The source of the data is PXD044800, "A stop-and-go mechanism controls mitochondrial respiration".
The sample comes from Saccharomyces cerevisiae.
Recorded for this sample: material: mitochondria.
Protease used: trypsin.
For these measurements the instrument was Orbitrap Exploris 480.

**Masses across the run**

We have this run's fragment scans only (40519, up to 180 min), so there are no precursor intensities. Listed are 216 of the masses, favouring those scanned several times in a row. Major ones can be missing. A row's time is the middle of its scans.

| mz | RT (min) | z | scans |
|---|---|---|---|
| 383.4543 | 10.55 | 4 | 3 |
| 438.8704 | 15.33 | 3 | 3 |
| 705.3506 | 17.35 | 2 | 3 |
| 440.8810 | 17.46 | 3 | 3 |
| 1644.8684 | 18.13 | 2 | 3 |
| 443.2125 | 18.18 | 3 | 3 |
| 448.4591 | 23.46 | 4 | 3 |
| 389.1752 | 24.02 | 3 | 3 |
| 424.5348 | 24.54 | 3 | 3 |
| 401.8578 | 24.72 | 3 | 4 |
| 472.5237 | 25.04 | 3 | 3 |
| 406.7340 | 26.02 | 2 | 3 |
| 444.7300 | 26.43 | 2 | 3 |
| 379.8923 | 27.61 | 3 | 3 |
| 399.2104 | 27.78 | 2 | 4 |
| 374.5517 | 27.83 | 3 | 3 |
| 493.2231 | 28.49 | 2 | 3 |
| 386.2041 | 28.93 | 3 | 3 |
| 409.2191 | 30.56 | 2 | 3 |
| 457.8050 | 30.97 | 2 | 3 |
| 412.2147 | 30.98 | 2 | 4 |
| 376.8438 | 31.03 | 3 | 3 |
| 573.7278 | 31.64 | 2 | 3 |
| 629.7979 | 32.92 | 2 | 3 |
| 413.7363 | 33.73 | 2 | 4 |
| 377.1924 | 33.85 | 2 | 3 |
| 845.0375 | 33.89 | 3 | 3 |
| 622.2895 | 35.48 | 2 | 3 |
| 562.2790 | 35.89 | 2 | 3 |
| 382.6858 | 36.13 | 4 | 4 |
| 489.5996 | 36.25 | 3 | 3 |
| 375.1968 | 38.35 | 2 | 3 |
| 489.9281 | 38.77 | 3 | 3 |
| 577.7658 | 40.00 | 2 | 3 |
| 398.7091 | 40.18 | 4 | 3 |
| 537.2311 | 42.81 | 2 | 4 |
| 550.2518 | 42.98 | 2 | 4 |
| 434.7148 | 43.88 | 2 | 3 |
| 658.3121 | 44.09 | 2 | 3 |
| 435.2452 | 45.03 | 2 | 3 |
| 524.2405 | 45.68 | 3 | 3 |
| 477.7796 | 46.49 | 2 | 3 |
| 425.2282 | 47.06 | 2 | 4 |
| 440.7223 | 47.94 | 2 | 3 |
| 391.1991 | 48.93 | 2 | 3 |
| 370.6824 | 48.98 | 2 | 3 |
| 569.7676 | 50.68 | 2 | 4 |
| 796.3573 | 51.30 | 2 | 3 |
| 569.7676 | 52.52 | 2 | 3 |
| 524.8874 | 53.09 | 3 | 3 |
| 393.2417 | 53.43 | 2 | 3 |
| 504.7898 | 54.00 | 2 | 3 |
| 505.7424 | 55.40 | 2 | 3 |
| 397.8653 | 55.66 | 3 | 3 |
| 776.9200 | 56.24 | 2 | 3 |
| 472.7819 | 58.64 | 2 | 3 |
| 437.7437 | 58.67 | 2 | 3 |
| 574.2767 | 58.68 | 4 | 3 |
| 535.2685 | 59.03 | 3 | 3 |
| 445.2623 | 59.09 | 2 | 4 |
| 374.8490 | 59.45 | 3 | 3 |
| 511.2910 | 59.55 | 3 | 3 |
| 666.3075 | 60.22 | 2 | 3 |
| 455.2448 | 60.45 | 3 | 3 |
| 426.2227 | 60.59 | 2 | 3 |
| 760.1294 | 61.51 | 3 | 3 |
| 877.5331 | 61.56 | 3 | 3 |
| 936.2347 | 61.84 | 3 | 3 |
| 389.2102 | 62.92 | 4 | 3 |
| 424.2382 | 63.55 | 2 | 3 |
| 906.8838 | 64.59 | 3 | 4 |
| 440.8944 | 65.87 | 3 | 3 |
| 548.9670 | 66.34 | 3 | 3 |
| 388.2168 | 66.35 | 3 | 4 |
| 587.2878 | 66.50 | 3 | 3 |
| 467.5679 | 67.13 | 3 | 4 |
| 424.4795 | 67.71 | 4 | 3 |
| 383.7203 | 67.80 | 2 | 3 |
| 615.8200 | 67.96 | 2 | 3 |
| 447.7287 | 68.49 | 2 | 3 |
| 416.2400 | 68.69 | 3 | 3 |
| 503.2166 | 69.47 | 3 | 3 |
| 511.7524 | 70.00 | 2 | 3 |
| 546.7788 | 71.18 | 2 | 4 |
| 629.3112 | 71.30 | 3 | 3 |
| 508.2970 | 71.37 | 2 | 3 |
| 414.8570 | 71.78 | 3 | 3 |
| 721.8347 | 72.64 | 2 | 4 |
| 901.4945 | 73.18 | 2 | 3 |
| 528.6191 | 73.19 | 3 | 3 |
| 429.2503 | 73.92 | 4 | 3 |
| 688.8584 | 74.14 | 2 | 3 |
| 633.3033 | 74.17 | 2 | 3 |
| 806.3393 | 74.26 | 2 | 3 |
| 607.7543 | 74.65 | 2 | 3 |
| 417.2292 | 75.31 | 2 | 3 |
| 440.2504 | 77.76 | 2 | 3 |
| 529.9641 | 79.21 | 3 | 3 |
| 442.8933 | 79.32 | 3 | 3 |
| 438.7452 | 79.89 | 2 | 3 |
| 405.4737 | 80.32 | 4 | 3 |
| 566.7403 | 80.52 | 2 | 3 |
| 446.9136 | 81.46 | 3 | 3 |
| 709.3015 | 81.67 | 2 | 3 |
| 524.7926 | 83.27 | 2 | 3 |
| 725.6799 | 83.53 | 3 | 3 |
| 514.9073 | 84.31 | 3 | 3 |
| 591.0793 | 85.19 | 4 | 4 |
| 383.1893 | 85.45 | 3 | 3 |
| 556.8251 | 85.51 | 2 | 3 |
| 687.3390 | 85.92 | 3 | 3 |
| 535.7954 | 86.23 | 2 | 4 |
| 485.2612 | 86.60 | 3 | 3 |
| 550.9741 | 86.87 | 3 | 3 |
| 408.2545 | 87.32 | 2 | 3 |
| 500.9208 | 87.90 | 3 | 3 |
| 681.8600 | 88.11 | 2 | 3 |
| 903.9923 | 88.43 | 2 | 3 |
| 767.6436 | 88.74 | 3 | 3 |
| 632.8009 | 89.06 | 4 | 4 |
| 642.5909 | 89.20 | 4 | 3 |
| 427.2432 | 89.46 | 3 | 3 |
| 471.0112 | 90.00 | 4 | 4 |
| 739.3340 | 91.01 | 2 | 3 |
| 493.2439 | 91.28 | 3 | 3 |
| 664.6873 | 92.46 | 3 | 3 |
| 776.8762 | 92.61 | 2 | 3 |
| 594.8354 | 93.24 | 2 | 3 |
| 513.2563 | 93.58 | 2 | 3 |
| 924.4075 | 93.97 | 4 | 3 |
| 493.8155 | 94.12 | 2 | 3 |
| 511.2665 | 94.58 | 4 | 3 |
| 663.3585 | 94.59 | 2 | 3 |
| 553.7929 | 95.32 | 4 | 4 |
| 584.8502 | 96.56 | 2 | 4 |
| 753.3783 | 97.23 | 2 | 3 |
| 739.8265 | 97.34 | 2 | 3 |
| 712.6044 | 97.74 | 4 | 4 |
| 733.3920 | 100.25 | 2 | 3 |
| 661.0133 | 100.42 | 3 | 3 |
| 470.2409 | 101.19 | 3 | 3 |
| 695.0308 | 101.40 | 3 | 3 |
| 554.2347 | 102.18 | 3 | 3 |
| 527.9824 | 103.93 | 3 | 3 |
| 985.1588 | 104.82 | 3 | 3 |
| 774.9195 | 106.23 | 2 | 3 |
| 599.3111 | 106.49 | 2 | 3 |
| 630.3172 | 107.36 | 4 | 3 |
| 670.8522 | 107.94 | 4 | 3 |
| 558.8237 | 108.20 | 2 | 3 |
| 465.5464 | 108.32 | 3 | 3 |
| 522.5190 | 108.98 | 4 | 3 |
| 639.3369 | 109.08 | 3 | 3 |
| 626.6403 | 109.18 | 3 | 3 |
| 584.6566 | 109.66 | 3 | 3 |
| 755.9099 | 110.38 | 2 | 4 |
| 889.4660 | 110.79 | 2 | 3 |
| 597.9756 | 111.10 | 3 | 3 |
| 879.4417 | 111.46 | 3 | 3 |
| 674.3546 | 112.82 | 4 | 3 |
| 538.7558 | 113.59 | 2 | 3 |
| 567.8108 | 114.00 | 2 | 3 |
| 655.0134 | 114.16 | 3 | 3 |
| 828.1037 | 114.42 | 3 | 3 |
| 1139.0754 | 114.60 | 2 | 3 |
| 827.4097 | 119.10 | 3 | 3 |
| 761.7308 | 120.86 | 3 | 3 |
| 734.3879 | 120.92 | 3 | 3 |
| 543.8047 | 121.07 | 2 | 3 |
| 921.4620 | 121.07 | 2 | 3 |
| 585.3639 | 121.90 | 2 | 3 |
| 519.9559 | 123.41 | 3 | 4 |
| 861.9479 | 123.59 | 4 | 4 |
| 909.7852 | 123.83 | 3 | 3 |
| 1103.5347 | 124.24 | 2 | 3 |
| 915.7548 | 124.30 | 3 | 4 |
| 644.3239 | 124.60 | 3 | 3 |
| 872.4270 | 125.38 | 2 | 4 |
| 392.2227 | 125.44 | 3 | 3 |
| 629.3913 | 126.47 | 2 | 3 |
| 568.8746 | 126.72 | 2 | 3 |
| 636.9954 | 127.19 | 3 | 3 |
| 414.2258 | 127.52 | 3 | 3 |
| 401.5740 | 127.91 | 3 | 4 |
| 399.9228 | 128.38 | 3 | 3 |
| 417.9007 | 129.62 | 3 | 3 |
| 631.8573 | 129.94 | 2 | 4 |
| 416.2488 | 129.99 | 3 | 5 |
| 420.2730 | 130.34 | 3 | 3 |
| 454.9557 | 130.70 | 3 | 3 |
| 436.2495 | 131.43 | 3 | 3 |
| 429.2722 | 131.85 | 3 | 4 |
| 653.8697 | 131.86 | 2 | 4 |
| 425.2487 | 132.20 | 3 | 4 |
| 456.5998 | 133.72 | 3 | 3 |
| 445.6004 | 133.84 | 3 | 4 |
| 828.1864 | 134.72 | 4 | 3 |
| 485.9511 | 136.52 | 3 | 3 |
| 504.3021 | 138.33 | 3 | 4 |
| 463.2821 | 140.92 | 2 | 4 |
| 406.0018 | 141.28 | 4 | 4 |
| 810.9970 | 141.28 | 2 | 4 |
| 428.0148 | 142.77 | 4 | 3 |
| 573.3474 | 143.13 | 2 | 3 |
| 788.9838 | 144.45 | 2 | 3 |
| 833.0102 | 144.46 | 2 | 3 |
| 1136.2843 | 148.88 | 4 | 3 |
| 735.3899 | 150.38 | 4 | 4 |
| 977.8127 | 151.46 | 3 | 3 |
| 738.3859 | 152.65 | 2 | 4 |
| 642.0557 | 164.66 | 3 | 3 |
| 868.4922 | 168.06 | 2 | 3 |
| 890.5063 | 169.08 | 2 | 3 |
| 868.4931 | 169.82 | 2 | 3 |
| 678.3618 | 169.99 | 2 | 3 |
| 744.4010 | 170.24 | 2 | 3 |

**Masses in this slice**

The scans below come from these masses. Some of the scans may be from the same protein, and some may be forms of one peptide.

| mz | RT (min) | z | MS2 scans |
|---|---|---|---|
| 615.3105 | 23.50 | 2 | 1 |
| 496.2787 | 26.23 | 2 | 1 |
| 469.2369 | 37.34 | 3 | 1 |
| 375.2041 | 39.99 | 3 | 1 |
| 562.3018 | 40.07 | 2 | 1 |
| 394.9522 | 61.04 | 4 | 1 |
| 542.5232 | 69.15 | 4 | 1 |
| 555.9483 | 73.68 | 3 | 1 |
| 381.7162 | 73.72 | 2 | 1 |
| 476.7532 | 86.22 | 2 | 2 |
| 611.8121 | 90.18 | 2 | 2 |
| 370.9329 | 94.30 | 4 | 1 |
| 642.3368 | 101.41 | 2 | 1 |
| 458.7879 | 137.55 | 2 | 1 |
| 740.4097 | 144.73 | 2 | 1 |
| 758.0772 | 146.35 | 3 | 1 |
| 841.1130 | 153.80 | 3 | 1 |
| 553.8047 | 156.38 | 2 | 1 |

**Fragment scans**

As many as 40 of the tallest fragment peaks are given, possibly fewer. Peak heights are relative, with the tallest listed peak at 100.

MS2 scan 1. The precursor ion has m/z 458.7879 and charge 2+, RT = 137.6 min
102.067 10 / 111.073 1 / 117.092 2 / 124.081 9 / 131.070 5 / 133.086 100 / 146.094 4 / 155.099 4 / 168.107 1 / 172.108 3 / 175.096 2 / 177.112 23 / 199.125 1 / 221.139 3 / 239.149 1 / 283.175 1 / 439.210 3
Best candidate: none found

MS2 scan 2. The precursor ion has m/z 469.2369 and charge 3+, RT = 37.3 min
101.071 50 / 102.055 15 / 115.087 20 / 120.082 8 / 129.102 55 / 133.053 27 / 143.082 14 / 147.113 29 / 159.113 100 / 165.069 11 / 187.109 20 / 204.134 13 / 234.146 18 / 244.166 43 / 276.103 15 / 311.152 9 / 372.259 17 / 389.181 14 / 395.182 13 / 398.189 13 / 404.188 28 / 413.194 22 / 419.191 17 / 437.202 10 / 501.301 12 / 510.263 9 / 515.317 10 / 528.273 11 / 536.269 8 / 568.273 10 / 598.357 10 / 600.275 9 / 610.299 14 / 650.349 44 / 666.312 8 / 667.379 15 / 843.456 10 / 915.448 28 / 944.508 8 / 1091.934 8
Best candidate: SVM[Oxidation]QTDNLQ[Deamidated]KPK
Conf.: 95%
Protein: Mitochondrial glycine transporter YMC1 (YMC1, P32331)
Assigned peaks: 147.113 y1; 244.166 y2; 372.259 y3; 501.301 y4; 843.456 y7; 944.508 y8; 610.299 y10++; 187.109 b2; 129.102 y1-H2O; 528.273 y9-NH3++; 159.113 a2; 101.071 imm. Q

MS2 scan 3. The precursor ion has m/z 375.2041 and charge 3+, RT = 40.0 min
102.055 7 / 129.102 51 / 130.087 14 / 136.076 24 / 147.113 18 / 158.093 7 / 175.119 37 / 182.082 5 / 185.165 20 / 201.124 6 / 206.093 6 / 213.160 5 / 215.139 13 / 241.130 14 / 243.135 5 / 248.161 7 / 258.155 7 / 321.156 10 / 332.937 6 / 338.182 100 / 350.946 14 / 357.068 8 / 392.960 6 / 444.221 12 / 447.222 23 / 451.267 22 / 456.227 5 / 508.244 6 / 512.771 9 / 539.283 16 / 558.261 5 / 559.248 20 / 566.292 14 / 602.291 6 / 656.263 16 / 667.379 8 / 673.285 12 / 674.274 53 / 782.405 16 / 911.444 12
Best candidate: VLEDKYGATK
Conf.: 99%
Protein: Enoyl-[acyl-carrier-protein] reductase, mitochondrial (ETR1, P38071)
Assigned peaks: 147.113 y1; 248.161 y2; 539.283 y5; 667.379 y6; 782.405 y7; 911.444 y8; 456.227 y8++; 512.771 y9++; 213.160 b2; 129.102 y1-H2O; 130.087 y1-NH3; 447.222 y8-H2O++; 185.165 a2; 102.055 imm. E; 136.076 imm. Y

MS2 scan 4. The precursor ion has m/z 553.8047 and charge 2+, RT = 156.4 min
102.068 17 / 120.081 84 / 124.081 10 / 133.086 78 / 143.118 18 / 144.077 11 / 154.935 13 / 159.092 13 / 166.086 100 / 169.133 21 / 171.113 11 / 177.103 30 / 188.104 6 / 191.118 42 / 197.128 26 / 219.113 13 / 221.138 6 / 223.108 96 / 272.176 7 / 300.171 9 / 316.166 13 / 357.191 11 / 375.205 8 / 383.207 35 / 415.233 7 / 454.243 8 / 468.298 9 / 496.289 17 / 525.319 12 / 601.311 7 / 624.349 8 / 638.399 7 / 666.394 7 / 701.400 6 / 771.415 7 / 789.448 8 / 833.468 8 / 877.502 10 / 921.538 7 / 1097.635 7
Best candidate: AFPVWLGIGF
Conf.: 99%
Protein: MICOS complex subunit MIC10 (MIC10, Q96VH5)
Assigned peaks: 166.086 y1; 223.108 y2; 219.113 b2; 316.166 b3; 415.233 b4; 601.311 b5; 771.415 b7; 375.205 y4-H2O; 191.118 a2; 143.118 int. LG-CO; 169.133 int. PV-CO; 171.113 int. LG; 197.128 int. PV; 272.176 int. WL-CO; 300.171 int. WL; 357.191 int. WLG; 383.207 int. PVW; 496.289 int. PVWL; 666.394 int. PVWLGI; 120.081 imm. F; 159.092 imm. W

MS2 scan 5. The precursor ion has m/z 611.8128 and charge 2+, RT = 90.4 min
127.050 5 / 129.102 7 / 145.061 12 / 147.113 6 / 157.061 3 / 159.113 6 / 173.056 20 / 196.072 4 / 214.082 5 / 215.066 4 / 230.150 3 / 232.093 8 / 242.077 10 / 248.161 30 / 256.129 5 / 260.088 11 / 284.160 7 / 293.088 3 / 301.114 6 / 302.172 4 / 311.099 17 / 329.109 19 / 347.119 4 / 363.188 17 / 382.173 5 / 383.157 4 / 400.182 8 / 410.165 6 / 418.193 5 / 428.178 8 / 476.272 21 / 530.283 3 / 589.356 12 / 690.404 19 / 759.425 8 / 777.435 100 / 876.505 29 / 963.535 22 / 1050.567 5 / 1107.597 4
Best candidate: N[Deamidated]GSSVSTILDTK
Conf.: 99%
Protein: MICOS complex subunit MIC10 (MIC10, Q96VH5)
Assigned peaks: 147.113 y1; 248.161 y2; 363.188 y3; 476.272 y4; 589.356 y5; 690.404 y6; 777.435 y7; 876.505 y8; 963.535 y9; 1050.567 y10; 1107.597 y11; 173.056 b2; 260.088 b3; 347.119 b4; 129.102 y1-H2O; 230.150 y2-H2O; 759.425 y7-H2O; 242.077 b3-H2O; 329.109 b4-H2O; 428.178 b5-H2O; 145.061 a2; 232.093 a3; 284.160 int. STI-H2O; 302.172 int. STI

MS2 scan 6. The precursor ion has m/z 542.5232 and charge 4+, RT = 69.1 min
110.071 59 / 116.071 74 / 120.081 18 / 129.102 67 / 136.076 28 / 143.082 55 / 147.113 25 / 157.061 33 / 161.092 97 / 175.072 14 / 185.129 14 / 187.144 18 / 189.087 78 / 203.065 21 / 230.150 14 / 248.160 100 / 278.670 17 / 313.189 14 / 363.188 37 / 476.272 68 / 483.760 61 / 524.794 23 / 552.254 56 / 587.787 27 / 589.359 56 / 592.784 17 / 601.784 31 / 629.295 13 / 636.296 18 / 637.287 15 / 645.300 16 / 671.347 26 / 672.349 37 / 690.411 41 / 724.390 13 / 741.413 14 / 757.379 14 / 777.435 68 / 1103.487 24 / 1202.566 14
Compared with scan 5, the neutral mass is about 944.45 Da heavier. The peaks in common include that scan's y1, y2, y3, y4, y5 and y7.
Best candidate: STPSKDSNKN[Deamidated]GSSVSTILDTK
Conf.: 75%
Other possibilities: STPSKDSN[Deamidated]KNGSSVSTILDTK (prob. 15%)
The fragments leave the site open.
Protein: MICOS complex subunit MIC10 (MIC10, Q96VH5)
Assigned peaks (first sequence): 147.113 y1; 248.160 y2; 363.188 y3; 476.272 y4; 589.359 y5; 777.435 y7; 189.087 b2; 129.102 y1-H2O; 230.150 y2-H2O; 116.071 y2-NH3++; 637.287 b13-H2O++; 161.092 a2; 157.061 int. SS-H2O; 175.072 int. SS; 203.065 int. DS; 313.189 int. PSK

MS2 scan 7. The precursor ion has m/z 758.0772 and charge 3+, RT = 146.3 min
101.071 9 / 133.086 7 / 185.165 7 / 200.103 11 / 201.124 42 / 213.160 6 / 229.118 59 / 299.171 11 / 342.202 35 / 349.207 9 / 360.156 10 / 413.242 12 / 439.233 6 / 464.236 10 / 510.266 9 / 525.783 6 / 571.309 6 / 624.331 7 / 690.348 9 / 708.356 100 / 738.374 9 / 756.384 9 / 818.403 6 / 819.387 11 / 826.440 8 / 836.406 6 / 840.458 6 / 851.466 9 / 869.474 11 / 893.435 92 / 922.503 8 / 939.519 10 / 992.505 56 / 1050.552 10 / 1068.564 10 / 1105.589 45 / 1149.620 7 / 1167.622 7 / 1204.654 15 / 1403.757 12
Best candidate: DLLAGTAGGIAQVLVGQPFDTTK
Conf.: 99%
Protein: Mitochondrial glycine transporter YMC1 (YMC1, P32331)
Assigned peaks: 349.207 y3; 464.236 y4; 708.356 y6; 836.406 y7; 893.435 y8; 992.505 y9; 1105.589 y10; 1204.654 y11; 1403.757 y13; 851.466 y17++; 229.118 b2; 342.202 b3; 413.242 b4; 571.309 b6; 756.384 b9; 869.474 b10; 1068.564 b12; 1167.622 b13; 690.348 y6-H2O; 818.403 y7-H2O; 819.387 y7-NH3; 624.331 b7-H2O; 738.374 b9-H2O; 922.503 b11-H2O; 1050.552 b12-H2O; 1149.620 b13-H2O; 201.124 a2; 185.165 int. VL-CO; 200.103 int. AQ; 213.160 int. VL; 299.171 int. AQV; 360.156 int. PFD; 101.071 imm. Q

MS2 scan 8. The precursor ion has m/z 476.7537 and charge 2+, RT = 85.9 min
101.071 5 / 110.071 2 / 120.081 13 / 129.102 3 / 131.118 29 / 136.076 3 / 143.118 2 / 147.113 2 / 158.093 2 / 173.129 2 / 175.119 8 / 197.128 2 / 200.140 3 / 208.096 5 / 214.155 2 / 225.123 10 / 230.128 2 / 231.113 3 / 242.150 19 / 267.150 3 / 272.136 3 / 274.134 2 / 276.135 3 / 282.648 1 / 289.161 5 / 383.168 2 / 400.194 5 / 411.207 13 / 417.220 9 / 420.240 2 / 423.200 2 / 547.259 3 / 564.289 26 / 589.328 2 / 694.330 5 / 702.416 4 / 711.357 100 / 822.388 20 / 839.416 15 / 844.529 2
Best candidate: LQFFQNR
Conf.: 99%
Assigned peaks: 175.119 y1; 289.161 y2; 417.220 y3; 564.289 y4; 282.648 y4++; 711.357 y5; 839.416 y6; 242.150 b2; 158.093 y1-NH3; 272.136 y2-NH3; 400.194 y3-NH3; 547.259 y4-NH3; 274.134 y4-NH3++; 694.330 y5-NH3; 822.388 y6-NH3; 225.123 b2-NH3; 214.155 a2; 276.135 int. QF; 423.200 int. QFF; 101.071 imm. Q; 120.081 imm. F

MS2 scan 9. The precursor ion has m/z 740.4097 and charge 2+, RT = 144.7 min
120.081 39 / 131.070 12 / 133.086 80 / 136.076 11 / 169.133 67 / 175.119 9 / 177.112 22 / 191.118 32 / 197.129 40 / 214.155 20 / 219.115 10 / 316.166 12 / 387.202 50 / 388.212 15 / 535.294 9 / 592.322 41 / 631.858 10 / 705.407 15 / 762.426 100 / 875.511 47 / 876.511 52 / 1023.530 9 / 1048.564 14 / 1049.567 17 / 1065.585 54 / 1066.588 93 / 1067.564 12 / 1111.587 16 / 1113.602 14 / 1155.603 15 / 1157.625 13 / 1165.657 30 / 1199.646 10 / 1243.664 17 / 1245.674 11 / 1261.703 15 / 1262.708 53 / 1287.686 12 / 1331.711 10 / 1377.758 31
Best candidate: AFPVW[Trp->Kynurenin]LGIGFGVGR
Conf.: 90%
Protein: MICOS complex subunit MIC10 (MIC10, Q96VH5)
Assigned peaks: 175.119 y1; 535.294 y5; 592.322 y6; 705.407 y7; 762.426 y8; 875.511 y9; 1065.585 y10; 1261.703 y12; 219.115 b2; 316.166 b3; 1048.564 y10-NH3; 1287.686 b13-H2O; 191.118 a2; 387.202 int. PVW[Trp->Kynurenin]; 120.081 imm. F; 876.511 y9 M+1; 1049.567 y10-NH3 M+1

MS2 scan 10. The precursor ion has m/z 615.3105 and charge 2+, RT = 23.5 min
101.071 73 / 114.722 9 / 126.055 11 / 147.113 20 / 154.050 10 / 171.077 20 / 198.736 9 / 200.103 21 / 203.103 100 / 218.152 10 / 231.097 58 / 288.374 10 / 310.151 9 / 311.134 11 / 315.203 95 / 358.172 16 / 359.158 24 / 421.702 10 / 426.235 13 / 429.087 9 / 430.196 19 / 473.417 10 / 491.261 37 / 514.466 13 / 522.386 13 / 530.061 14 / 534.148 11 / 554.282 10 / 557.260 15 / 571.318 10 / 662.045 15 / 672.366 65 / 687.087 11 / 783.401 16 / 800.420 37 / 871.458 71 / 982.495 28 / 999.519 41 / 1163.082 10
Best candidate: SE[Methyl]QAQTQQPAK
Conf.: 90%
Protein: MICOS complex subunit MIC10 (MIC10, Q96VH5)
Assigned peaks: 147.113 y1; 218.152 y2; 315.203 y3; 571.318 y5; 672.366 y6; 800.420 y7; 871.458 y8; 999.519 y9; 231.097 b2; 359.158 b3; 430.196 b4; 426.235 y4-NH3; 783.401 y7-NH3; 982.495 y9-NH3; 491.261 y9-H2O++; 203.103 a2; 200.103 int. QA; 358.172 int. QTQ; 101.071 imm. Q

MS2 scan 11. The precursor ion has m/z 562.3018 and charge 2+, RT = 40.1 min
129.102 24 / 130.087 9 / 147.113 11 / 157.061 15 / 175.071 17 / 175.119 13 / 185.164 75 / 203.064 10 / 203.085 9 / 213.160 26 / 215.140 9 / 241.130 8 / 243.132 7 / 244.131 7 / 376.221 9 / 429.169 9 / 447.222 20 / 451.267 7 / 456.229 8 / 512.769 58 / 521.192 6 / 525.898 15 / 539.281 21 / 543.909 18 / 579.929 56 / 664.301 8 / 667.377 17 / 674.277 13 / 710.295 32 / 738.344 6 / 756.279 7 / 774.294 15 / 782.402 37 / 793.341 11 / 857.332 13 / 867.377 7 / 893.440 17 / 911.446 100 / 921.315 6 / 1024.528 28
Same neutral mass as scan 3, at another charge and at about the same time. The peaks in common include that scan's b2, y1, y5, y6, y7, y8, y8++ and y9++.
Best candidate: VLEDKYGATK
Conf.: 99%
Protein: Enoyl-[acyl-carrier-protein] reductase, mitochondrial (ETR1, P38071)
Assigned peaks: 147.113 y1; 376.221 y4; 539.281 y5; 667.377 y6; 782.402 y7; 911.446 y8; 456.229 y8++; 1024.528 y9; 512.769 y9++; 213.160 b2; 129.102 y1-H2O; 130.087 y1-NH3; 893.440 y8-H2O; 447.222 y8-H2O++; 185.164 a2; 215.140 int. LE-CO; 243.132 int. LE; 244.131 int. DK

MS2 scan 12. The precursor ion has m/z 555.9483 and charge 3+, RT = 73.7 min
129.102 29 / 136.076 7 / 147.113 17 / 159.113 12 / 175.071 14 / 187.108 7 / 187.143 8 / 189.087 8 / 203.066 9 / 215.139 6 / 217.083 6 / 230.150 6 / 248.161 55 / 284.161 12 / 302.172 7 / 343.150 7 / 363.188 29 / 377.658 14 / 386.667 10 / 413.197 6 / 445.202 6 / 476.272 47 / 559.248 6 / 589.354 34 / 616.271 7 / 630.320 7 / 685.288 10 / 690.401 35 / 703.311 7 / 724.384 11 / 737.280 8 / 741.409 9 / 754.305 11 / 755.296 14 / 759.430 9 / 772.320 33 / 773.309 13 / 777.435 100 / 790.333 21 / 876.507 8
Relative to scan 5, the neutral mass is about 443.21 Da heavier. The peaks in common include that scan's y1, y2, y3, y4, y5, y6, y7 and y8. Moved by the same mass: scan 5's b2 to 616.271 (b6 here), b4 to 790.333 (b8 here).
Best candidate: DSNKNGSSVSTILDTK
Conf.: 99%
Protein: MICOS complex subunit MIC10 (MIC10, Q96VH5)
Assigned peaks: 147.113 y1; 248.161 y2; 363.188 y3; 476.272 y4; 589.354 y5; 690.401 y6; 777.435 y7; 876.507 y8; 203.066 b2; 445.202 b4; 559.248 b5; 616.271 b6; 790.333 b8; 129.102 y1-H2O; 230.150 y2-H2O; 759.430 y7-H2O; 685.288 b7-H2O; 343.150 b7-H2O++; 772.320 b8-H2O; 773.309 b8-NH3; 386.667 b8-H2O++; 175.071 a2; 159.113 int. SV-CO; 187.108 int. SV; 187.143 int. TI-CO; 189.087 int. ST; 215.139 int. TI; 217.083 int. DT; 284.161 int. STI-H2O; 302.172 int. STI

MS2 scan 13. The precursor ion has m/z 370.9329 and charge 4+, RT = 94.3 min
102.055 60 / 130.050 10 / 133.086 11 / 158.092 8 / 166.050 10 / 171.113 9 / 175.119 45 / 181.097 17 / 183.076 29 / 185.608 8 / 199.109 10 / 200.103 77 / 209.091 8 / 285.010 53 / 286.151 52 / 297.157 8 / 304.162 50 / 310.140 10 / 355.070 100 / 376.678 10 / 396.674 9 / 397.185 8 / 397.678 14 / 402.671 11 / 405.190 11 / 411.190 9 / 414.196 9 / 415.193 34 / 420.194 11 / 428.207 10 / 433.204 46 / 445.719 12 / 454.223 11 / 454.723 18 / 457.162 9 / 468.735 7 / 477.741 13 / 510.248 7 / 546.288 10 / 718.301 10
Best candidate: unidentified

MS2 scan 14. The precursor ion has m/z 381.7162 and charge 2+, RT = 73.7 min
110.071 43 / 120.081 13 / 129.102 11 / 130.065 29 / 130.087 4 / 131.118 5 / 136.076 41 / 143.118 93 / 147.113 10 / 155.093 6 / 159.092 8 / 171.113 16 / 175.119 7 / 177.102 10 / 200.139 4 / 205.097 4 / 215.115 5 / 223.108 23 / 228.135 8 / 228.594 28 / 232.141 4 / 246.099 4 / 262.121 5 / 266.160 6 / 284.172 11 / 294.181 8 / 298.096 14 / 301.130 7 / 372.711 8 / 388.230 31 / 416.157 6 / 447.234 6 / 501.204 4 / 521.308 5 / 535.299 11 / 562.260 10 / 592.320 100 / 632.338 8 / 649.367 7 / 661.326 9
Relative to scan 9, this peptide measures about 717.39 Da lighter. Recurring here: scan 9's y1, y5 and y6.
Best candidate: GIGFGVGR
Conf.: 98%
Protein: MICOS complex subunit MIC10 (MIC10, Q96VH5)
Assigned peaks: 175.119 y1; 232.141 y2; 388.230 y4; 535.299 y5; 592.320 y6; 171.113 b2; 228.135 b3; 215.115 y2-NH3; 143.118 a2; 200.139 a3; 372.711 p-H2O++; 177.102 int. GF-CO; 205.097 int. GF; 262.121 int. GFG; 120.081 imm. F

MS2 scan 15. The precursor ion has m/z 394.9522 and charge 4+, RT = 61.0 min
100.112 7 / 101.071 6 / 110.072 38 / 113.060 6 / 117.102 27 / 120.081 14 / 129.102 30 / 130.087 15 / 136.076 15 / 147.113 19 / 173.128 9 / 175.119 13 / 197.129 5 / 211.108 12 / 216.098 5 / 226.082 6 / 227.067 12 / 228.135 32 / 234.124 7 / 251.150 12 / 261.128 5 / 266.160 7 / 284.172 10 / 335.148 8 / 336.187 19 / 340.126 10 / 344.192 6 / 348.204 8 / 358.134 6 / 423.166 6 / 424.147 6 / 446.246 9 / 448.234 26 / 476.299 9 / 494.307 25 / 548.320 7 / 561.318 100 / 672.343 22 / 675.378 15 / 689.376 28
Best candidate: QDGGTNLM[Oxidation]LHPLHK
Conf.: 90%
Protein: Oxaloacetate tautomerase FMP41, mitochondrial (FMP41, P53889)
Assigned peaks: 147.113 y1; 284.172 y2; 494.307 y4; 446.246 y7++; 358.134 b4; 129.102 y1-H2O; 130.087 y1-NH3; 266.160 y2-H2O; 476.299 y4-H2O; 226.082 b2-H2O; 227.067 b2-NH3; 340.126 b4-H2O; 101.071 a1; 216.098 a2; 348.204 int. LHP; 110.072 imm. H

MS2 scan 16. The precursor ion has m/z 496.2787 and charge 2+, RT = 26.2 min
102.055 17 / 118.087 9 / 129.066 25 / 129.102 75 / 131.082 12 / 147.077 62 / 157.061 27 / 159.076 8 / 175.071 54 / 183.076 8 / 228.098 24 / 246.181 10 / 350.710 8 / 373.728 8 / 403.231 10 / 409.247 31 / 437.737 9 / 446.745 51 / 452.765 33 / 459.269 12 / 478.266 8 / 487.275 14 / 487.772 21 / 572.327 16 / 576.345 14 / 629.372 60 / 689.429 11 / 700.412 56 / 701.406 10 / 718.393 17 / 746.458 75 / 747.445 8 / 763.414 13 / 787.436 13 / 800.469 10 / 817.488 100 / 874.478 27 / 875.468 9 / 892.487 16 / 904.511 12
Best candidate: SSAGLRSSKV
Conf.: 99%
Protein: MICOS complex subunit MIC10 (MIC10, Q96VH5)
Assigned peaks: 118.087 y1; 246.181 y2; 576.345 y5; 689.429 y6; 746.458 y7; 373.728 y7++; 817.488 y8; 409.247 y8++; 904.511 y9; 452.765 y9++; 175.071 b2; 874.478 b9; 437.737 b9++; 800.469 y8-NH3; 157.061 b2-H2O; 228.098 b3-H2O; 147.077 a2; 487.275 p-H2O++; 487.772 p-NH3++; 129.066 int. AG; 131.082 int. SA-CO; 159.076 int. SA; 459.269 int. RSSK

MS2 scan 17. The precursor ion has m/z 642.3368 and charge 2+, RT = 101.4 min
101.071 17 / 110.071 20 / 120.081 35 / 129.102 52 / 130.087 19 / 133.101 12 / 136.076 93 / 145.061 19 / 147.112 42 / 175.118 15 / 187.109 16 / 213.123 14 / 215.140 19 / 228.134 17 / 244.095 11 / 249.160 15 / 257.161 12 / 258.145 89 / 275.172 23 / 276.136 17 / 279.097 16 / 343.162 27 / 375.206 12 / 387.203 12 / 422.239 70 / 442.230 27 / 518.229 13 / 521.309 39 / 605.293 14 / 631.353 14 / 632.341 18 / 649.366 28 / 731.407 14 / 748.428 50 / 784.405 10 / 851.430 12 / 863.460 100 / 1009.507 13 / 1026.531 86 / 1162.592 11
Best candidate: SGLYDVQVFQK
Conf.: 99%
Protein: Mitochondrial ATPase complex subunit ATP10 (ATP10, P18496)
Assigned peaks: 147.112 y1; 275.172 y2; 422.239 y3; 521.309 y4; 649.366 y5; 748.428 y6; 863.460 y7; 1026.531 y8; 145.061 b2; 258.145 b3; 1009.507 b9; 129.102 y1-H2O; 130.087 y1-NH3; 257.161 y2-H2O; 632.341 y5-NH3; 731.407 y6-NH3; 518.229 b5-H2O; 228.134 int. VQ; 276.136 int. FQ; 279.097 int. YD; 343.162 int. DVQ; 375.206 int. QVF; 442.230 int. DVQV; 101.071 imm. Q; 120.081 imm. F; 136.076 imm. Y

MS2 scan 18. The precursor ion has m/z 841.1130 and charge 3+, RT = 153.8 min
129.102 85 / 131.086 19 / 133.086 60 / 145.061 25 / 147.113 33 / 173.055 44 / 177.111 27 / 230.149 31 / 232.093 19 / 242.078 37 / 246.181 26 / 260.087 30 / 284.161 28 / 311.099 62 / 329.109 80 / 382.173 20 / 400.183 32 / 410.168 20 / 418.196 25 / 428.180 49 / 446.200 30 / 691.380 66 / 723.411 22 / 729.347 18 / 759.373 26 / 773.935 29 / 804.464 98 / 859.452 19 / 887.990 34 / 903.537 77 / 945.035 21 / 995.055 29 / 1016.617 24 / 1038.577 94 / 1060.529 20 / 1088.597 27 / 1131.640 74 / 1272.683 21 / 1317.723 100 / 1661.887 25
Compared with scan 5, the neutral mass is about 1298.71 Da heavier. The peaks in common include scan 5's b2, b3 and y1. Moved by the same mass: scan 5's y3 to 1661.887 (y14 here).
Best candidate: N[Deamidated]GSSVSTILDTKWDIVLSNMLVK
Conf.: 98%
Protein: MICOS complex subunit MIC10 (MIC10, Q96VH5)
Assigned peaks: 147.113 y1; 246.181 y2; 691.380 y6; 804.464 y7; 903.537 y8; 1016.617 y9; 1131.640 y10; 1317.723 y11; 723.411 y12++; 773.935 y13++; 1661.887 y14; 887.990 y15++; 995.055 y17++; 1038.577 y18++; 173.055 b2; 260.087 b3; 129.102 y1-H2O; 242.078 b3-H2O; 329.109 b4-H2O; 428.180 b5-H2O; 729.347 b8-H2O; 145.061 a2; 232.093 a3; 230.149 int. TK

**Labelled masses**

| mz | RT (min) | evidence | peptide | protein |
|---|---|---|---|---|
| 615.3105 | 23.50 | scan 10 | SE[Methyl]QAQTQQPAK | MIC10 |
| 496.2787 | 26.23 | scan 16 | SSAGLRSSKV | MIC10 |
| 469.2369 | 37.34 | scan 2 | SVM[Oxidation]QTDNLQ[Deamidated]KPK | YMC1 |
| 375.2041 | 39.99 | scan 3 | VLEDKYGATK | ETR1 |
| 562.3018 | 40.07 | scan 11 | VLEDKYGATK | ETR1 |
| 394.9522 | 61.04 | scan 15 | QDGGTNLM[Oxidation]LHPLHK | FMP41 |
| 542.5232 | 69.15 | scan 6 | STPSKDSNKN[Deamidated]GSSVSTILDTK (site uncertain) | MIC10 |
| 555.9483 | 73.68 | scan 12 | DSNKNGSSVSTILDTK | MIC10 |
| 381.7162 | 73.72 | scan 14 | GIGFGVGR | MIC10 |
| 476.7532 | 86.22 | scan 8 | LQFFQNR | - |
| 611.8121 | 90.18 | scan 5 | N[Deamidated]GSSVSTILDTK | MIC10 |
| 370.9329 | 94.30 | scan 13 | unknown | - |
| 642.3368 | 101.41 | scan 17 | SGLYDVQVFQK | ATP10 |
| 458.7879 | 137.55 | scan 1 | unknown | - |
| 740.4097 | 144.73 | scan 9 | AFPVW[Trp->Kynurenin]LGIGFGVGR | MIC10 |
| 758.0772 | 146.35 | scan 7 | DLLAGTAGGIAQVLVGQPFDTTK | YMC1 |
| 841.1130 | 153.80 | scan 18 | N[Deamidated]GSSVSTILDTKWDIVLSNMLVK | MIC10 |
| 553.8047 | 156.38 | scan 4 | AFPVWLGIGF | MIC10 |

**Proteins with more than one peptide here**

- Scans 2 and 7: 2 peptides of Mitochondrial glycine transporter YMC1 (YMC1, P32331). These scans cover residues 28-50 and 245-256 of its 307 residues.
- Scans 4, 5, 6, 9, 10, 12, 14, 16 and 18: 9 peptides of MICOS complex subunit MIC10 (MIC10, Q96VH5). These scans cover residues 2-44, 64-77 and 88-97 of its 97 residues.